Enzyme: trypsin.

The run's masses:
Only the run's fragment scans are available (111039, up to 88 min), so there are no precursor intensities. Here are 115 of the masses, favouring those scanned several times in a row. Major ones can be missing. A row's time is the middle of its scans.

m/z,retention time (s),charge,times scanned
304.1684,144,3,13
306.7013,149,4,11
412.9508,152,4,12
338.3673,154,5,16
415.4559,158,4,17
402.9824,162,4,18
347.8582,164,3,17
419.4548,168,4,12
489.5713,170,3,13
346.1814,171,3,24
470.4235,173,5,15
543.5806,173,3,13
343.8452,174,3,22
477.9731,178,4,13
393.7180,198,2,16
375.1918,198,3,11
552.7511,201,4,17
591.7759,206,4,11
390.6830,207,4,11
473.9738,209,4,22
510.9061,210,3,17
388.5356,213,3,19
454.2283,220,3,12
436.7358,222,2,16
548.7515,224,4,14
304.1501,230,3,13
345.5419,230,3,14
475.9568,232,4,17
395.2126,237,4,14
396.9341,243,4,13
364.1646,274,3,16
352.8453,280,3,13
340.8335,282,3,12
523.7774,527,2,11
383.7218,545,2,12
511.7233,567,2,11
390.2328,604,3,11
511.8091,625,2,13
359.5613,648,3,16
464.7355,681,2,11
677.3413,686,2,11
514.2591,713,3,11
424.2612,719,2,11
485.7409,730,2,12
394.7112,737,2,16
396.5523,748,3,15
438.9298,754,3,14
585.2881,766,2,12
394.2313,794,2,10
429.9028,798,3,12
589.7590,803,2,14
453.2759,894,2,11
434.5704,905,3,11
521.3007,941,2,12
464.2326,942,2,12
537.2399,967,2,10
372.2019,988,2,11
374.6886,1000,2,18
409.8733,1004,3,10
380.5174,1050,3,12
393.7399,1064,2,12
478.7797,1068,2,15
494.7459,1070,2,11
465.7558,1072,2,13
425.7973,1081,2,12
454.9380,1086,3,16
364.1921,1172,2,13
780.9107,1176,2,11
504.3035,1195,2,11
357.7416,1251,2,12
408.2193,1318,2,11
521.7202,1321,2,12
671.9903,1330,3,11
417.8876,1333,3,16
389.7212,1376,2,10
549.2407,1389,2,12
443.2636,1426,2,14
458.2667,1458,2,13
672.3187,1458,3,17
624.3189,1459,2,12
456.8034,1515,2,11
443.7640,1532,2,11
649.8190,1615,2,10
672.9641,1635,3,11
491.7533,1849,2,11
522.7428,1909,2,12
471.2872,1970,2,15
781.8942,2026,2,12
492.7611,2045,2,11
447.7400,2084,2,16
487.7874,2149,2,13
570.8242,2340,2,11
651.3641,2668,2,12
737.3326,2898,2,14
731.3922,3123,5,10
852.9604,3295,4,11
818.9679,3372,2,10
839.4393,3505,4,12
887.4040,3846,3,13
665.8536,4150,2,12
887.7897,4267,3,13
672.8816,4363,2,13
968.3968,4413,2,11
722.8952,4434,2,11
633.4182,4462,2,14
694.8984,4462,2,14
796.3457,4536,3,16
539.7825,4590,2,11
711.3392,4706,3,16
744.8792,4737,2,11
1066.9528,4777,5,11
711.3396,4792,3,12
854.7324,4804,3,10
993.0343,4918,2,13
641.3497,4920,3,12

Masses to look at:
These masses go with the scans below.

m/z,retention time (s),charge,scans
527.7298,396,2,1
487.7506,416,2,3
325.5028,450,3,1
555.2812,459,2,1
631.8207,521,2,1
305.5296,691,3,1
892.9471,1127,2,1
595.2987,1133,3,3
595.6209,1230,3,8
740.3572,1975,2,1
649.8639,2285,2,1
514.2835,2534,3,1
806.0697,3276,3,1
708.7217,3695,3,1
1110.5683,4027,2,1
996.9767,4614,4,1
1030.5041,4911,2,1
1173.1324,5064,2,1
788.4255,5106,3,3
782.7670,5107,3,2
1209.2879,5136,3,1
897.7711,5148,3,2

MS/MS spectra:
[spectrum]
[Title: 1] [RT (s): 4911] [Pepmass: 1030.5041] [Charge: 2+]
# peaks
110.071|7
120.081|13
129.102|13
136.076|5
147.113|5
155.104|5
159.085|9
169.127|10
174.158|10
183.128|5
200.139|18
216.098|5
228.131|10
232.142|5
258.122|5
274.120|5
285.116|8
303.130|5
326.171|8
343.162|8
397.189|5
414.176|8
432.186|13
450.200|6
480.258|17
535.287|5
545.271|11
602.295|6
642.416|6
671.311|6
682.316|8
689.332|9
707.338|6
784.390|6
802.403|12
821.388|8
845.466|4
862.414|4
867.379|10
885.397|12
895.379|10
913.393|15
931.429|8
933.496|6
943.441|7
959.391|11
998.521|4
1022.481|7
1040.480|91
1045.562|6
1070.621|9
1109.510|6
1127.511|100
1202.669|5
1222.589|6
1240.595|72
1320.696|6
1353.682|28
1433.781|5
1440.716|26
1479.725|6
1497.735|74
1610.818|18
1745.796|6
Top hit: SAGSFLGSLLSPNFSDTFGR (0.99)
Labelled peaks: 120.08 = imm. F, 216.10 = b3, 232.14 = y2, 285.12 = b4-H2O, 303.13 = b4, 432.19 = b5-H2O, 450.20 = b5, 480.26 = y4, 545.27 = b6-H2O, 602.30 = b7-H2O, 682.32 = y6, 689.33 = b8-H2O, 707.34 = b8, 802.40 = b9-H2O, 933.50 = b10, 1022.48 = y9-H2O, 1040.48 = y9, 1109.51 = y10-H2O, 1127.51 = y10, 1222.59 = y11-H2O, 1240.60 = y11, 1353.68 = y12, 1440.72 = y13, 1479.73 = y14-H2O, 1497.74 = y14, 1610.82 = y15

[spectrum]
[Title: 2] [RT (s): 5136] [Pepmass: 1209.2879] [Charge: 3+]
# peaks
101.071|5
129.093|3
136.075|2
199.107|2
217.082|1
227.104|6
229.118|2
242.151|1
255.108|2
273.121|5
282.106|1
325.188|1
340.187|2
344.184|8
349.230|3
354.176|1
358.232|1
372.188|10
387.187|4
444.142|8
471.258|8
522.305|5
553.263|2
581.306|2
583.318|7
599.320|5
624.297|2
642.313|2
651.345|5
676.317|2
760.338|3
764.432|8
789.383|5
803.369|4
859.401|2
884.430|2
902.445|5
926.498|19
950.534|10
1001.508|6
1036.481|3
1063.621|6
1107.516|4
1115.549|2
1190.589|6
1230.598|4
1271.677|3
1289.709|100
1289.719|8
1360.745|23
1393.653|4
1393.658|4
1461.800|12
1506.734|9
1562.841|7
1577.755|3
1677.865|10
Top hit: GSQVVGAGM[Oxidation]VVNDYLAVTGLDTTAPELSVIESIFR at M+1 (0.99)
Labelled peaks: 101.07 = imm. Q, 136.08 = imm. Y, 199.11 = PE-CO internal, 217.08 = DT internal, 227.10 = PE internal, 229.12 = LD internal, 255.11 = b3-H2O, 273.12 = b3, 340.19 = PEL internal, 354.18 = b4-H2O, 372.19 = b4, 387.19 = TGLD internal, 471.26 = b5, 522.31 = y4, 581.31 = b7-H2O, 599.32 = b7, 651.35 = y5, 764.43 = y6, 803.37 = b9, 884.43 = b10-H2O, 902.45 = b10, 950.53 = y8, 1001.51 = b11, 1063.62 = y9, 1115.55 = b12, 1230.60 = b13, 1271.68 = y11-H2O, 1289.71 = y11, 1360.75 = y12, 1393.65 = b14, 1461.80 = y13, 1506.73 = b15, 1562.84 = y14, 1577.76 = b16, 1677.87 = y15

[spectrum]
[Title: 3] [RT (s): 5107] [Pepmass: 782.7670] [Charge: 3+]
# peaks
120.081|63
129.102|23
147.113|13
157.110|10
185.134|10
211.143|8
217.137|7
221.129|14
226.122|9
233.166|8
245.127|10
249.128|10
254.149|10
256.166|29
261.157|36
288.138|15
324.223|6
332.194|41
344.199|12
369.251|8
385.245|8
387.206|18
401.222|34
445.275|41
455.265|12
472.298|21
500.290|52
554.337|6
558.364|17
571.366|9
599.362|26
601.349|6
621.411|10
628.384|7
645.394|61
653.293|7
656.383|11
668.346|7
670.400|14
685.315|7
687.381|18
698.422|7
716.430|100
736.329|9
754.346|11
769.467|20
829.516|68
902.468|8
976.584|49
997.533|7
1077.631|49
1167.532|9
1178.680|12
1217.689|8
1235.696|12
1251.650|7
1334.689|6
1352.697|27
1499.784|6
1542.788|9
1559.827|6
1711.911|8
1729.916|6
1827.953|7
Top hit: VGVMLVGLGGNNGTTFLASILANK (0.99)
Labelled peaks: 120.08 = imm. F, 129.10 = a2, 147.11 = y1, 256.17 = b3, 261.16 = y2, 288.14 = GVM internal, 332.19 = y3, 344.20 = VML internal, 385.25 = LASI internal, 387.21 = b4, 401.22 = GVML internal, 445.28 = y4, 472.30 = a5, 500.29 = b5, 558.36 = y5, 571.37 = a6, 599.36 = b6, 628.38 = a7, 645.39 = y6, 656.38 = b7, 698.42 = y7-H2O, 716.43 = y7, 769.47 = b8, 829.52 = y8, 976.58 = y9, 1077.63 = y10, 1178.68 = y11, 1217.69 = y12-H2O, 1235.70 = y12, 1251.65 = b14-H2O, 1352.70 = b15-H2O, 1499.78 = b16-H2O, 1559.83 = y16-H2O, 1729.92 = y18-H2O

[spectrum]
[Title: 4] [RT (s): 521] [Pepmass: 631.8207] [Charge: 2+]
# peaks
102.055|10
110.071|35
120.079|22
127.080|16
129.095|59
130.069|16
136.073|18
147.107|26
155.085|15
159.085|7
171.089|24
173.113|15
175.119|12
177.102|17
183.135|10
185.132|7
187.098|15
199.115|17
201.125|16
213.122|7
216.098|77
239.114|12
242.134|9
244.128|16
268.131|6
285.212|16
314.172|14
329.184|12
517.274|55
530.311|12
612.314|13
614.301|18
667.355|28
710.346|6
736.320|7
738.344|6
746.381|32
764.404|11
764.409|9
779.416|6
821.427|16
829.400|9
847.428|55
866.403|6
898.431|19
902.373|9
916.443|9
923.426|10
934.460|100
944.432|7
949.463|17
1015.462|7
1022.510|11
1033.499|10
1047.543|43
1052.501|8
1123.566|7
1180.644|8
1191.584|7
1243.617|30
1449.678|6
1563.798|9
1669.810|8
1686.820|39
Top hit: TNLSTDTGANLR (0.99)
Labelled peaks: 175.12 = y1, 216.10 = b2, 329.18 = b3, 530.31 = y5, 746.38 = y7, 847.43 = y8, 916.44 = y9-H2O, 934.46 = y9, 1047.54 = y10

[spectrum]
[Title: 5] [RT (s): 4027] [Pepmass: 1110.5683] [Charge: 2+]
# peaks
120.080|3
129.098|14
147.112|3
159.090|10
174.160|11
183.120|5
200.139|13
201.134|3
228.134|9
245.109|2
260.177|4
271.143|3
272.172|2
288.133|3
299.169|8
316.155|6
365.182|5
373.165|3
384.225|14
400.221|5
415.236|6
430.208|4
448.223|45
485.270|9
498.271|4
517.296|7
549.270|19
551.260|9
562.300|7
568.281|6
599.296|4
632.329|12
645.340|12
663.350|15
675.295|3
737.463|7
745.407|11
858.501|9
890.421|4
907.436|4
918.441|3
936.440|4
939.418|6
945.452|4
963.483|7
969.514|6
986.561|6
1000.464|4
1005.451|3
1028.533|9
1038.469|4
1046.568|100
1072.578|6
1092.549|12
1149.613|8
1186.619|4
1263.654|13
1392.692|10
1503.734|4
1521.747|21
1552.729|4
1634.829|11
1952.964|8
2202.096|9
Top hit: QVATWIEENYQLLDEQIK (0.98)
Labelled peaks: 147.11 = y1, 159.09 = imm. W, 200.14 = a2, 228.13 = b2, 299.17 = b3, 400.22 = b4, 517.30 = y4, 568.28 = b5-H2O, 632.33 = y5, 745.41 = y6, 858.50 = y7, 969.51 = y8-NH3, 986.56 = y8, 1149.61 = y9, 1263.65 = y10, 1392.69 = y11, 1503.73 = y12-H2O, 1521.75 = y12, 1634.83 = y13

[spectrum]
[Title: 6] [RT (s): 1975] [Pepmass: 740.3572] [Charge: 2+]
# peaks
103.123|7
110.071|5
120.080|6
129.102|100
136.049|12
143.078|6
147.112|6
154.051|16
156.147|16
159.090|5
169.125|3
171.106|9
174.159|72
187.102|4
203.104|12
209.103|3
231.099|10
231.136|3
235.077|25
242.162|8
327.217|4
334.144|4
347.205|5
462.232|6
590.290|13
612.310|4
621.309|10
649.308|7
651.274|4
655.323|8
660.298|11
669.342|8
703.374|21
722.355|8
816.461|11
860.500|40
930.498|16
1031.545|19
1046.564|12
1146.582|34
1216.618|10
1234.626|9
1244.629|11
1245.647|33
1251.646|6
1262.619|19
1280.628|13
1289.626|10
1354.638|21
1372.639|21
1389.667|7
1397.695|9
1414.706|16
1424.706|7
Top hit: SM[Oxidation]VDTNLLQDATR (0.99)
Labelled peaks: 235.08 = b2, 334.14 = b3, 347.21 = y3, 462.23 = y4, 590.29 = y5, 703.37 = y6, 816.46 = y7, 930.50 = y8, 1031.55 = y9, 1146.58 = y10, 1245.65 = y11

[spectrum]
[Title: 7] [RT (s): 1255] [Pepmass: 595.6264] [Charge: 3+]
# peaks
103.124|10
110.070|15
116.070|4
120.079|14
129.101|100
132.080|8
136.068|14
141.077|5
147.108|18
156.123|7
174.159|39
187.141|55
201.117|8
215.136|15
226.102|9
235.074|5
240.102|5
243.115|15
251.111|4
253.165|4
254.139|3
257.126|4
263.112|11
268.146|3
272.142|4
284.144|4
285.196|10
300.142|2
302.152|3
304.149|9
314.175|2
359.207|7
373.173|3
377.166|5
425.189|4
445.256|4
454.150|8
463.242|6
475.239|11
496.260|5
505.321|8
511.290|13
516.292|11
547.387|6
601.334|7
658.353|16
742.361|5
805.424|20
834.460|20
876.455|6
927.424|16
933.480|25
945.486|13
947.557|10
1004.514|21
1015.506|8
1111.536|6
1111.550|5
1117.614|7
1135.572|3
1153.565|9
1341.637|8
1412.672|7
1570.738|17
Top hit: TLSAATEALHADNIN[Deamidated]DK (0.55); TLSAATEALHADN[Deamidated]INDK (0.10)
Labelled peaks (best match): 110.07 = imm. H, 129.10 = y1-H2O, 187.14 = a2, 215.14 = b2, 314.18 = EAL internal, 373.17 = AATE internal, 377.17 = y3, 742.36 = y14²⁺, 927.42 = y8, 1111.54 = y10, 1341.64 = y12, 1412.67 = y13, 1570.74 = y15

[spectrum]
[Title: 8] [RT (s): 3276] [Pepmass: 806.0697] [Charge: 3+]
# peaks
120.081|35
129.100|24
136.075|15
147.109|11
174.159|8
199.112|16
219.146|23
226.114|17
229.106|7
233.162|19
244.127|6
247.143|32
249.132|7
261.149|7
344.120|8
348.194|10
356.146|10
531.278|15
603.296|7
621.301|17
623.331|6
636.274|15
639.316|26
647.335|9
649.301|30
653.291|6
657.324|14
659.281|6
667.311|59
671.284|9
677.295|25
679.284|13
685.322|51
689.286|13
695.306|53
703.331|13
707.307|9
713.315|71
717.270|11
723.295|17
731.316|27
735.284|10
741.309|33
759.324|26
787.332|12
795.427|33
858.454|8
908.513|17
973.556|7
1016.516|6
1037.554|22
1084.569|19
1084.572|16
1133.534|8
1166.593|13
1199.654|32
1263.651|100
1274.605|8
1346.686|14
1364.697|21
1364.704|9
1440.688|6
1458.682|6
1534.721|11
Top hit: FLDTYLKPYPGYYFTGDGVAK at M+1 (0.60)
Labelled peaks: 120.08 = imm. F, 136.08 = imm. Y, 233.16 = a2, 348.19 = a3, 647.34 = y7, 1274.61 = y12, 1534.72 = y14

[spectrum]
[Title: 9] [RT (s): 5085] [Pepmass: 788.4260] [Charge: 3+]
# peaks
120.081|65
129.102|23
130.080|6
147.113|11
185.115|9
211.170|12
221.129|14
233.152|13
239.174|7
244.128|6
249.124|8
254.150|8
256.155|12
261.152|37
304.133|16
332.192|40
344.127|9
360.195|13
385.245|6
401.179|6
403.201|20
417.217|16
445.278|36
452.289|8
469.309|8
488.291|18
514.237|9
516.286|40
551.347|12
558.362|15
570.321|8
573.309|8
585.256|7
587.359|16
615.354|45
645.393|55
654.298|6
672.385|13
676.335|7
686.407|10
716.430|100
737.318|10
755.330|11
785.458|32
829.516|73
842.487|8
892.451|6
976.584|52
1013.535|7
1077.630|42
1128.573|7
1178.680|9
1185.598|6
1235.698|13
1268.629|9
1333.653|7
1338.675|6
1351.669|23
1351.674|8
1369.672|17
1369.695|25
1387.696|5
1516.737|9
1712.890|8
Compared with scan 3, this peptide measures about 16.98 Da heavier. Recurring here: that scan's y5, y6, y7, y8, y9, y10, y11 and y12.
Top hit: VGVM[Oxidation]LVGLGGNN[Deamidated]GTTFLASILANK (0.85); VGVM[Oxidation]LVGLGGN[Deamidated]NGTTFLASILANK (0.10)
Labelled peaks (best match): 120.08 = imm. F, 129.10 = a2, 147.11 = y1, 221.13 = TF-CO internal, 244.13 = y2-NH3, 249.12 = TF internal, 261.15 = y2, 304.13 = GVM[Oxidation] internal, 332.19 = y3, 360.20 = VM[Oxidation]L internal, 385.25 = LASI internal, 403.20 = b4, 417.22 = GVM[Oxidation]L internal, 445.28 = y4, 452.29 = b5-CH4SO, 488.29 = a5, 516.29 = b5, 558.36 = y5, 587.36 = a6, 615.35 = b6, 645.39 = y6, 716.43 = y7, 785.46 = b8, 829.52 = y8, 842.49 = b9, 976.58 = y9, 1013.54 = b11, 1077.63 = y10, 1128.57 = b12, 1178.68 = y11, 1185.60 = b13, 1235.70 = y12, 1268.63 = b14-H2O, 1369.67 = b15-H2O, 1387.70 = b15, 1516.74 = b16-H2O

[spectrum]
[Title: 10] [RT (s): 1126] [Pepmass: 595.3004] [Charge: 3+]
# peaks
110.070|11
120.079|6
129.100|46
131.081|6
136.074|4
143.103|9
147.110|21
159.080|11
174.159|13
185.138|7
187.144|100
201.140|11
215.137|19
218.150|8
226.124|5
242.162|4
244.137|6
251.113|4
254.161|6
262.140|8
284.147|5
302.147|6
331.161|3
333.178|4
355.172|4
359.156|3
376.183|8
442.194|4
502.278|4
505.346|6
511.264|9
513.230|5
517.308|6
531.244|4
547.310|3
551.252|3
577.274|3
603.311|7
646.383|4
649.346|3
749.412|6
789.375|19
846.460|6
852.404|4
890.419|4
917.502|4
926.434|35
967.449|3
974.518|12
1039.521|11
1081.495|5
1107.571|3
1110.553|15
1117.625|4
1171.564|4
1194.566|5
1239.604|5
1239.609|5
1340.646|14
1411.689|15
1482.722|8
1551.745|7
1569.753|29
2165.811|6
Top hit: TLSAATEALHADNINDK (0.99)
Labelled peaks: 110.07 = imm. H, 147.11 = y1, 187.14 = a2, 215.14 = b2, 262.14 = y2, 331.16 = SAAT internal, 359.16 = y3-NH3, 376.18 = y3, 603.31 = y5, 789.38 = y7, 926.43 = y8, 1039.52 = y9, 1110.55 = y10, 1239.60 = y11, 1340.65 = y12, 1411.69 = y13, 1482.72 = y14, 1551.75 = y15-H2O, 1569.75 = y15

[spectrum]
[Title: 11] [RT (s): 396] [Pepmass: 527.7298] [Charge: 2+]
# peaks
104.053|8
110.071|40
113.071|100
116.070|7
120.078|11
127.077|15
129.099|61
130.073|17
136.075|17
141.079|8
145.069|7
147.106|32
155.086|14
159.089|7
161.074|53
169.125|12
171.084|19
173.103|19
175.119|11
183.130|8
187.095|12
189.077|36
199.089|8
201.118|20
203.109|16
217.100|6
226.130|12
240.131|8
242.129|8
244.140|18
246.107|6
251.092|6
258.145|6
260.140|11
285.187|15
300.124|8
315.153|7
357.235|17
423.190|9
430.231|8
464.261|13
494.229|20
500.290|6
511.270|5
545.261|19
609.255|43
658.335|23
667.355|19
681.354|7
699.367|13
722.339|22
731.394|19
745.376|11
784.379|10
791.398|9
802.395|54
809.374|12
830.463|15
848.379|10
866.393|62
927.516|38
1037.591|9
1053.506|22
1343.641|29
Top hit: GMGSLDAM[Oxidation]EK (0.99)
Labelled peaks: 104.05 = imm. M, 161.07 = a2, 258.15 = y2-H2O, 423.19 = y3, 430.23 = y4-CH4SO, 494.23 = y4, 545.26 = y5-CH4SO, 609.26 = y5, 722.34 = y6, 745.38 = y7-CH4SO, 802.40 = y8-CH4SO, 809.37 = y7, 848.38 = y8-H2O, 866.39 = y8

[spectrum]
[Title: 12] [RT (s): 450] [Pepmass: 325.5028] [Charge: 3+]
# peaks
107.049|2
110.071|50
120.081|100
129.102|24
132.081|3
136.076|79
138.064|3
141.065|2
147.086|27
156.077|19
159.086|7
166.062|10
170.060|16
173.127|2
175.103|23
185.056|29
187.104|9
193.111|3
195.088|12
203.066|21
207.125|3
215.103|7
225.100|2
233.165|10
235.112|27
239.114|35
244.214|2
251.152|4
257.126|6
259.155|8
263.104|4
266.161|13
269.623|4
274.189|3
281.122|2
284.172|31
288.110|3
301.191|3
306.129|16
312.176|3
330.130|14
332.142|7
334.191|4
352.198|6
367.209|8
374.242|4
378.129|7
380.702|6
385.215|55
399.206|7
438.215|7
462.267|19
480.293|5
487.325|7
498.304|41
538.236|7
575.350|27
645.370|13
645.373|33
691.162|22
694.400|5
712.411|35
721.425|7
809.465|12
Top hit: VDDFITHK (0.99)
Labelled peaks: 110.07 = imm. H, 120.08 = imm. F, 129.10 = y1-H2O, 193.11 = y3²⁺, 215.10 = b2, 266.16 = y2-H2O, 284.17 = y2, 330.13 = b3, 352.20 = ITH internal, 367.21 = y3-H2O, 378.13 = DDF internal, 380.70 = y6²⁺, 385.22 = y3, 438.22 = y7²⁺, 480.29 = y4-H2O, 498.30 = y4, 645.37 = y5

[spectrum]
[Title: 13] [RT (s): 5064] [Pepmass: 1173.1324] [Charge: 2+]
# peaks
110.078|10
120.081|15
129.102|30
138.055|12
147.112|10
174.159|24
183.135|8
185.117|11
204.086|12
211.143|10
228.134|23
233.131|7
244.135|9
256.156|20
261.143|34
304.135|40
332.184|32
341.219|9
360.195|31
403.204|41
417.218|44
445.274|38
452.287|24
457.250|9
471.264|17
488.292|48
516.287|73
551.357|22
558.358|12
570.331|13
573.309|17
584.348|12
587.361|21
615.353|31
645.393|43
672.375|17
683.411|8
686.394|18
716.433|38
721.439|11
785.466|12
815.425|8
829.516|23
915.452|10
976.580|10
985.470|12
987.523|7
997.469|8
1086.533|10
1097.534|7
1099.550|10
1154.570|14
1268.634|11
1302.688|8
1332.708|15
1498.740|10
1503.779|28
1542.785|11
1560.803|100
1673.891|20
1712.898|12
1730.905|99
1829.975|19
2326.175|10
Relative to scan 3, this peptide measures about 1.03 Da lighter. Shared peaks include scan 3's y1, y4, y5, y6, y7, y8 and y9.
Top hit: VGVM[Oxidation]LVGLGGNN[Ammonia-loss]GTTFLASILANK (0.60); VGVM[Oxidation]LVGLGGN[Ammonia-loss]NGTTFLASILANK (0.10)
Labelled peaks (best match): 120.08 = imm. F, 129.10 = a2, 147.11 = y1, 228.13 = GLG internal, 304.14 = GVM[Oxidation] internal, 360.20 = VM[Oxidation]L internal, 403.20 = b4, 417.22 = GVM[Oxidation]L internal, 445.27 = y4, 452.29 = b5-CH4SO, 488.29 = a5, 516.29 = b5, 551.36 = b6-CH4SO, 558.36 = y5, 587.36 = a6, 615.35 = b6, 645.39 = y6, 672.38 = b7, 716.43 = y7, 785.47 = b8, 829.52 = y8, 976.58 = y9, 1268.63 = b14, 1332.71 = y13, 1498.74 = b16-H2O, 1503.78 = y15, 1542.79 = y16-H2O, 1560.80 = y16, 1673.89 = y17, 1712.90 = y18-H2O, 1730.91 = y18, 1829.98 = y19

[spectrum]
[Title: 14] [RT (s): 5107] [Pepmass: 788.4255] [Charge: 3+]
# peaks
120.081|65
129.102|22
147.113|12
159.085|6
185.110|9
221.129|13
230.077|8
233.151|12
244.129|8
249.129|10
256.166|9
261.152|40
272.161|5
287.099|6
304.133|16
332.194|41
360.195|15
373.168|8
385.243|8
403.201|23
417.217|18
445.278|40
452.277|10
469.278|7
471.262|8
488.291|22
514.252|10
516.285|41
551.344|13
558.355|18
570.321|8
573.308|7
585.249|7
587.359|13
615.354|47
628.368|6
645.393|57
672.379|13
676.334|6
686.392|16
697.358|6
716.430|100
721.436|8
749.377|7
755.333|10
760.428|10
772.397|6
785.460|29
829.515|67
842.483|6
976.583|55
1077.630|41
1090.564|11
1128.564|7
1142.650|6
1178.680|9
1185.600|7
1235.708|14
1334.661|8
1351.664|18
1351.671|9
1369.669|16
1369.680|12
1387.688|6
The same precursor as scan 9 and at about the same time. Shared peaks include scan 9's y4, y6, y7, y8, y9, y10, y11 and y12.
Top hit: VGVM[Oxidation]LVGLGGNN[Deamidated]GTTFLASILANK (0.80); VGVM[Oxidation]LVGLGGN[Deamidated]NGTTFLASILANK (0.15)
Labelled peaks (best match): 120.08 = imm. F, 129.10 = a2, 147.11 = y1, 230.08 = NN[Deamidated] internal, 244.13 = y2-NH3, 256.17 = b3, 272.16 = LAS internal, 287.10 = GNN[Deamidated] internal, 304.13 = GVM[Oxidation] internal, 332.19 = y3, 360.20 = VM[Oxidation]L internal, 385.24 = LASI internal, 403.20 = b4, 417.22 = GVM[Oxidation]L internal, 445.28 = y4, 488.29 = a5, 516.29 = b5, 587.36 = a6, 615.35 = b6, 628.37 = y6-NH3, 645.39 = y6, 672.38 = b7, 716.43 = y7, 785.46 = b8, 829.52 = y8, 842.48 = b9, 976.58 = y9, 1077.63 = y10, 1128.56 = b12, 1178.68 = y11, 1185.60 = b13, 1235.71 = y12, 1369.68 = b15-H2O, 1387.69 = b15

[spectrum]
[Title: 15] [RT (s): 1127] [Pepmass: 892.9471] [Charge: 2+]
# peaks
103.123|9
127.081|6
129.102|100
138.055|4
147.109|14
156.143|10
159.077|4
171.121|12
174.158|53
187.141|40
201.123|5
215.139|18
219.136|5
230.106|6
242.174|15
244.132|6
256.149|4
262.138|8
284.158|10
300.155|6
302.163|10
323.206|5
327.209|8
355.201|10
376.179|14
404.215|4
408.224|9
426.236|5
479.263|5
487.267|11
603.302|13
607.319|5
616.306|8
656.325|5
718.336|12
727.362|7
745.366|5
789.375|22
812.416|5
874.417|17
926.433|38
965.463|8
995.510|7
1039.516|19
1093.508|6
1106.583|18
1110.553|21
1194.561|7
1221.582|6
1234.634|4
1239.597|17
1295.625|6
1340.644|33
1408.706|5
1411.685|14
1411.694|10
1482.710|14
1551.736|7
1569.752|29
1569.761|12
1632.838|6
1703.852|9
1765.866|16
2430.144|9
Top hit: TLSAATEALHADNINDK at M+1 (0.99)
Labelled peaks: 129.10 = y1-H2O, 159.08 = SA internal, 187.14 = a2, 201.12 = LS internal, 215.14 = b2, 244.13 = y2-H2O, 262.14 = y2, 284.16 = b3-H2O, 355.20 = b4-H2O, 376.18 = y3, 426.24 = b5-H2O, 603.30 = y5, 656.33 = b7-H2O, 718.34 = y6, 727.36 = b8-H2O, 745.37 = b8, 789.38 = y7, 926.43 = y8, 995.51 = b10, 1039.52 = y9, 1093.51 = y10-NH3, 1110.55 = y10, 1221.58 = y11-H2O, 1239.60 = y11, 1295.63 = b13, 1340.64 = y12, 1408.71 = b14, 1411.69 = y13, 1482.71 = y14, 1551.74 = y15-H2O, 1569.75 = y15

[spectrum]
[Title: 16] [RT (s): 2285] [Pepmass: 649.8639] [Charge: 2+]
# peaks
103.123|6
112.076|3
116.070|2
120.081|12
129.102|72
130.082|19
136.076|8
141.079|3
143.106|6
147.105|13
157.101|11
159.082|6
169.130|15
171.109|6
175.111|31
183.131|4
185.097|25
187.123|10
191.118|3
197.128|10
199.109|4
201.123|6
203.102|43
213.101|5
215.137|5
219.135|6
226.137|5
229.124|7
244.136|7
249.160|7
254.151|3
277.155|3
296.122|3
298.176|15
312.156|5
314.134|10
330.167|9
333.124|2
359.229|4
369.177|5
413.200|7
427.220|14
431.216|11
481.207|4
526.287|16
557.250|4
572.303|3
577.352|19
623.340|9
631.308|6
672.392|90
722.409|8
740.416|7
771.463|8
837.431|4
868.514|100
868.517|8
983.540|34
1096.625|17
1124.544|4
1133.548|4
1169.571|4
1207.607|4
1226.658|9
Top hit: TTLDPVPSELVK (0.90)
Labelled peaks: 129.10 = y1-H2O, 197.13 = PV internal, 203.10 = b2, 215.14 = TL internal, 296.12 = PSE-H2O internal, 298.18 = b3-H2O, 312.16 = DPV internal, 314.13 = PSE internal, 330.17 = TLD internal, 413.20 = b4-H2O, 427.22 = TLDP internal, 431.22 = b4, 526.29 = PSELV internal, 623.34 = PVPSEL internal, 672.39 = y6, 771.46 = y7, 868.51 = y8, 983.54 = y9, 1096.63 = y10

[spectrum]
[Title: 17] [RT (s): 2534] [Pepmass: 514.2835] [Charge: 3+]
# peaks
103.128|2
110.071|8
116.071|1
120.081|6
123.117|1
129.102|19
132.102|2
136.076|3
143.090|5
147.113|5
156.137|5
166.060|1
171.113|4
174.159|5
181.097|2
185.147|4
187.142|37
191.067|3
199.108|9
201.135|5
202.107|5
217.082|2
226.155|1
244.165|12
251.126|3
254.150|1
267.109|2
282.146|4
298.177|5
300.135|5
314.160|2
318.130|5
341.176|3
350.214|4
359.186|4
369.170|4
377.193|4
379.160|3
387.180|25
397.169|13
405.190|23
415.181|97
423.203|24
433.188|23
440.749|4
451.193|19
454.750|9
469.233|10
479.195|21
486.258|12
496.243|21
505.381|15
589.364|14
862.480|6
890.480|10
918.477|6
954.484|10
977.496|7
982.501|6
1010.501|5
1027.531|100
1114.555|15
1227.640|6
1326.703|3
Top hit: TIVLHELDQFTPK (0.90)
Labelled peaks: 110.07 = imm. H, 120.08 = imm. F, 129.10 = y1-H2O, 147.11 = y1, 187.14 = a2, 226.16 = y2-H2O, 244.17 = y2, 359.19 = y6-H2O²⁺, 977.50 = y8, 1114.56 = y9, 1227.64 = y10, 1326.70 = y11

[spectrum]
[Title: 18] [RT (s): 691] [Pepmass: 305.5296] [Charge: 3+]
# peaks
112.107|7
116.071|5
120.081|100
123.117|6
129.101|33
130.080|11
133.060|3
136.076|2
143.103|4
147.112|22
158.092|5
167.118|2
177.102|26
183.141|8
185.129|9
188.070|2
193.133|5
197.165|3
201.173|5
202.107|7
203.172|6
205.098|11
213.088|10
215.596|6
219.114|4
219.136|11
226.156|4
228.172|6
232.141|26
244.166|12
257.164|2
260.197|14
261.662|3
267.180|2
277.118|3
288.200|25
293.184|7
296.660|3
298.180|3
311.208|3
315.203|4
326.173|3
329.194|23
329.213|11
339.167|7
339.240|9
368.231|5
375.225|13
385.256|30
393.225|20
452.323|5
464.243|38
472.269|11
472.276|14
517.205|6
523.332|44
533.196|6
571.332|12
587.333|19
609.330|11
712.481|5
Top hit: KLSIPLDK at M+1 (0.55); KVSKPDLK (0.05)
Labelled peaks (best match): 129.10 = y1-H2O, 147.11 = y1, 293.18 = y5²⁺, 311.21 = b3-H2O, 329.21 = b3, 375.23 = y3, 472.28 = y4

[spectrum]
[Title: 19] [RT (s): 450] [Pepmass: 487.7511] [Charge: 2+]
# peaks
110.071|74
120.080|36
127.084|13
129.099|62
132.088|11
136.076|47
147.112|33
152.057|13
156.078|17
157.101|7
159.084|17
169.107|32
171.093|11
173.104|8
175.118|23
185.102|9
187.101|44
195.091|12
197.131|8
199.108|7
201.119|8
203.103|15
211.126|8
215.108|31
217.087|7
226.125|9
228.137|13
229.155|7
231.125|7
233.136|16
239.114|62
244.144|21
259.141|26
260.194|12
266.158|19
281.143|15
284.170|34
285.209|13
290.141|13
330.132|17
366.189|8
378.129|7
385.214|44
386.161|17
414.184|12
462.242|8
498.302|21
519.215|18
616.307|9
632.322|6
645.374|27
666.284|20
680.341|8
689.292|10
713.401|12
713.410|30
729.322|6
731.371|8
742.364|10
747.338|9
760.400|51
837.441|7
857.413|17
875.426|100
Same neutral mass as scan 12, in a different charge state and at about the same time. Shared peaks include scan 12's b3, y2, y3, y4 and y5.
Top hit: VDDFITHK (0.99)
Labelled peaks: 110.07 = imm. H, 120.08 = imm. F, 147.11 = y1, 284.17 = y2, 330.13 = b3, 378.13 = DDF internal, 385.21 = y3, 498.30 = y4, 645.37 = y5, 760.40 = y6, 857.41 = y7-H2O, 875.43 = y7

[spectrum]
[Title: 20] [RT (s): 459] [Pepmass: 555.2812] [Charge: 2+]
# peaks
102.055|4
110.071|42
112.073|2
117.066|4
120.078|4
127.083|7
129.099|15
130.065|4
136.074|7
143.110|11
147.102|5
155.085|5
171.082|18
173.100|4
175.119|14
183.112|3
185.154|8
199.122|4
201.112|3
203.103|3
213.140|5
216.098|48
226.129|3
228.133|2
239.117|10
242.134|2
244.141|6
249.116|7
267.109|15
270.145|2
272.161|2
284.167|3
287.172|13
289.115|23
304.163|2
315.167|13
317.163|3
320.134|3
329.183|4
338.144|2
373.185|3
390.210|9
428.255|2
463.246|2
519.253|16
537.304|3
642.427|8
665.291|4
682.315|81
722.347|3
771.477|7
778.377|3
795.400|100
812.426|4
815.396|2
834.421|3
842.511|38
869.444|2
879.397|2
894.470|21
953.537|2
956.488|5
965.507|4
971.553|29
Top hit: SGAVLYENTR (0.99)
Labelled peaks: 102.06 = imm. E, 117.07 = a2, 136.07 = imm. Y, 175.12 = y1, 216.10 = b3, 228.13 = GAV internal, 287.17 = a4, 315.17 = b4, 373.19 = y3-NH3, 390.21 = y3, 428.26 = b5, 519.25 = y4, 665.29 = y5-NH3, 682.32 = y5, 778.38 = y6-NH3, 795.40 = y6, 894.47 = y7, 965.51 = y8
Probably co-isolated: HEAEGVVIVR (2+), giving 267.11 = b2, 338.14 = b3, 642.43 = y6, 722.35 = b7, 771.48 = y7, 842.51 = y8, 971.55 = y9

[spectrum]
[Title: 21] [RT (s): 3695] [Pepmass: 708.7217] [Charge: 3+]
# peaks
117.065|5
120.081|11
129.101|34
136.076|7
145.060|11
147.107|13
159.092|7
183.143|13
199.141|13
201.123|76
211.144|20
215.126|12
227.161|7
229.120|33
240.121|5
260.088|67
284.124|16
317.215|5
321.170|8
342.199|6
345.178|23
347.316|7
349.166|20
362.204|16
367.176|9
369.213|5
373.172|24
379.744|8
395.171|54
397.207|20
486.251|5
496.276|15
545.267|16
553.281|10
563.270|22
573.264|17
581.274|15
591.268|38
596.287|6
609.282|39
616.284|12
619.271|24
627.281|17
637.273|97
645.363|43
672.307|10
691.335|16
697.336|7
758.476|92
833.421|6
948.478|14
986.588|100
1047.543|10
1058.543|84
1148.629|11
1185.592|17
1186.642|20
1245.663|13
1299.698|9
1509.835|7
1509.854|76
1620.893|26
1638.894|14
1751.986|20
Top hit: SGDIIEPLLKPQWWVSQK (0.99)
Labelled peaks: 117.07 = a2, 129.10 = y1-H2O, 145.06 = b2, 159.09 = imm. W, 260.09 = b3, 342.20 = DII internal, 345.18 = y3-NH3, 362.20 = y3, 373.17 = b4, 486.25 = b5, 833.42 = y6, 1058.54 = y8, 1186.64 = y9, 1299.70 = y10, 1509.85 = y12, 1620.89 = y13-H2O, 1638.89 = y13, 1751.99 = y14

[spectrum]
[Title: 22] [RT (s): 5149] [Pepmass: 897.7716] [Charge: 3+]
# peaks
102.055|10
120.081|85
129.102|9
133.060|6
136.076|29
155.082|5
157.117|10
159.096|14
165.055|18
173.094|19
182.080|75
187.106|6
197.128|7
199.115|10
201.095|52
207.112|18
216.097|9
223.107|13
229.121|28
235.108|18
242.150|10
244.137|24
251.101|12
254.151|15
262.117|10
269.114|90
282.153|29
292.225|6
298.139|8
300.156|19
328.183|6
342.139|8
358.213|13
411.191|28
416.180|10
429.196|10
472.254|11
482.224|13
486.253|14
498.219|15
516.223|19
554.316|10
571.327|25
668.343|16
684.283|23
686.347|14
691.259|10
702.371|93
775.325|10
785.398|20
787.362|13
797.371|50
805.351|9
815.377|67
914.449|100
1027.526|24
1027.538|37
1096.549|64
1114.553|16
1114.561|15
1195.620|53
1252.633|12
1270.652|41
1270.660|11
Top hit: EAVESADLVLSVGALLSDFNTGSFSY (0.90)
Labelled peaks: 102.06 = a1, 120.08 = imm. F, 136.08 = imm. Y, 173.09 = a2, 182.08 = y1, 187.11 = SV internal, 207.11 = SF-CO internal, 216.10 = NT internal, 235.11 = SF internal, 242.15 = GAL internal, 251.10 = y2-H2O, 262.12 = FN internal, 269.11 = y2, 300.16 = b3, 411.19 = b4-H2O, 416.18 = y3, 429.20 = b4, 498.22 = b5-H2O, 516.22 = b5, 684.28 = b7-H2O, 775.33 = y7, 797.37 = b8-H2O, 815.38 = b8, 914.45 = b9, 1027.53 = b10, 1096.55 = b11-H2O, 1114.56 = b11, 1195.62 = b12-H2O, 1252.63 = b13-H2O, 1270.65 = b13

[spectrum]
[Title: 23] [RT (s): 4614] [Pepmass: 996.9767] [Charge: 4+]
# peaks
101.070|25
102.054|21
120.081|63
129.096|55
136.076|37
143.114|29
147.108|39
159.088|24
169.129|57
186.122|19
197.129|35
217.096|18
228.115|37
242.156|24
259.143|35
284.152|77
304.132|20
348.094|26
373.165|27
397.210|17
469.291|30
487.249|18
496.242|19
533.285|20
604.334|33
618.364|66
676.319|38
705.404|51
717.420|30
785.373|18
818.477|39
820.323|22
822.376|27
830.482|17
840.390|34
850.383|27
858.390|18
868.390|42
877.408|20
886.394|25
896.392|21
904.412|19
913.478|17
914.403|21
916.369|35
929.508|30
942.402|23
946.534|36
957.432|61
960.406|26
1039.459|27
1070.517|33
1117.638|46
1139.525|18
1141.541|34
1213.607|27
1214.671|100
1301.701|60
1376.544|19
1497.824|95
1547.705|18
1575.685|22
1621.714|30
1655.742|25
Top hit: QFQFDGPPPQAGAIYANGWSITPDGNLAIGDNDVFYK at M+1 (0.30); QFQFDGPPPQAGAIYAN[Deamidated]GWSITPDGNLAIGDNDVFYK (0.20)
Labelled peaks (best match): 101.07 = a1, 120.08 = imm. F, 136.08 = imm. Y, 676.32 = y12-NH3²⁺, 785.37 = y6, 957.43 = y8, 1070.52 = y9, 1139.53 = y21-H2O²⁺, 1141.54 = y10

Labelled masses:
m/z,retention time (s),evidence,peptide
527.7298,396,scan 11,GMGSLDAM[Oxidation]EK
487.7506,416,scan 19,VDDFITHK
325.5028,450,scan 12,VDDFITHK
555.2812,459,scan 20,SGAVLYENTR
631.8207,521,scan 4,TNLSTDTGANLR
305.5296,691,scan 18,KLSIPLDK at M+1 (uncertain)
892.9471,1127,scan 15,TLSAATEALHADNINDK at M+1
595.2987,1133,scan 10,TLSAATEALHADNINDK
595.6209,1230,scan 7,TLSAATEALHADNIN[Deamidated]DK (uncertain)
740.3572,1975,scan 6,SM[Oxidation]VDTNLLQDATR
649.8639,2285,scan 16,TTLDPVPSELVK
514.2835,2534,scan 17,TIVLHELDQFTPK
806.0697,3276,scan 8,FLDTYLKPYPGYYFTGDGVAK at M+1 (uncertain)
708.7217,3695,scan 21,SGDIIEPLLKPQWWVSQK
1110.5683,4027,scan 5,QVATWIEENYQLLDEQIK
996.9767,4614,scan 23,QFQFDGPPPQAGAIYANGWSITPDGNLAIGDNDVFYK at M+1 (only a guess)
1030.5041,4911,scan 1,SAGSFLGSLLSPNFSDTFGR
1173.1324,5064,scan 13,VGVM[Oxidation]LVGLGGNN[Ammonia-loss]GTTFLASILANK (uncertain)
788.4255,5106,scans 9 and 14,VGVM[Oxidation]LVGLGGNN[Deamidated]GTTFLASILANK (site uncertain)
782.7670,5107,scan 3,VGVMLVGLGGNNGTTFLASILANK
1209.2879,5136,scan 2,GSQVVGAGM[Oxidation]VVNDYLAVTGLDTTAPELSVIESIFR at M+1
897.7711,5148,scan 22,EAVESADLVLSVGALLSDFNTGSFSY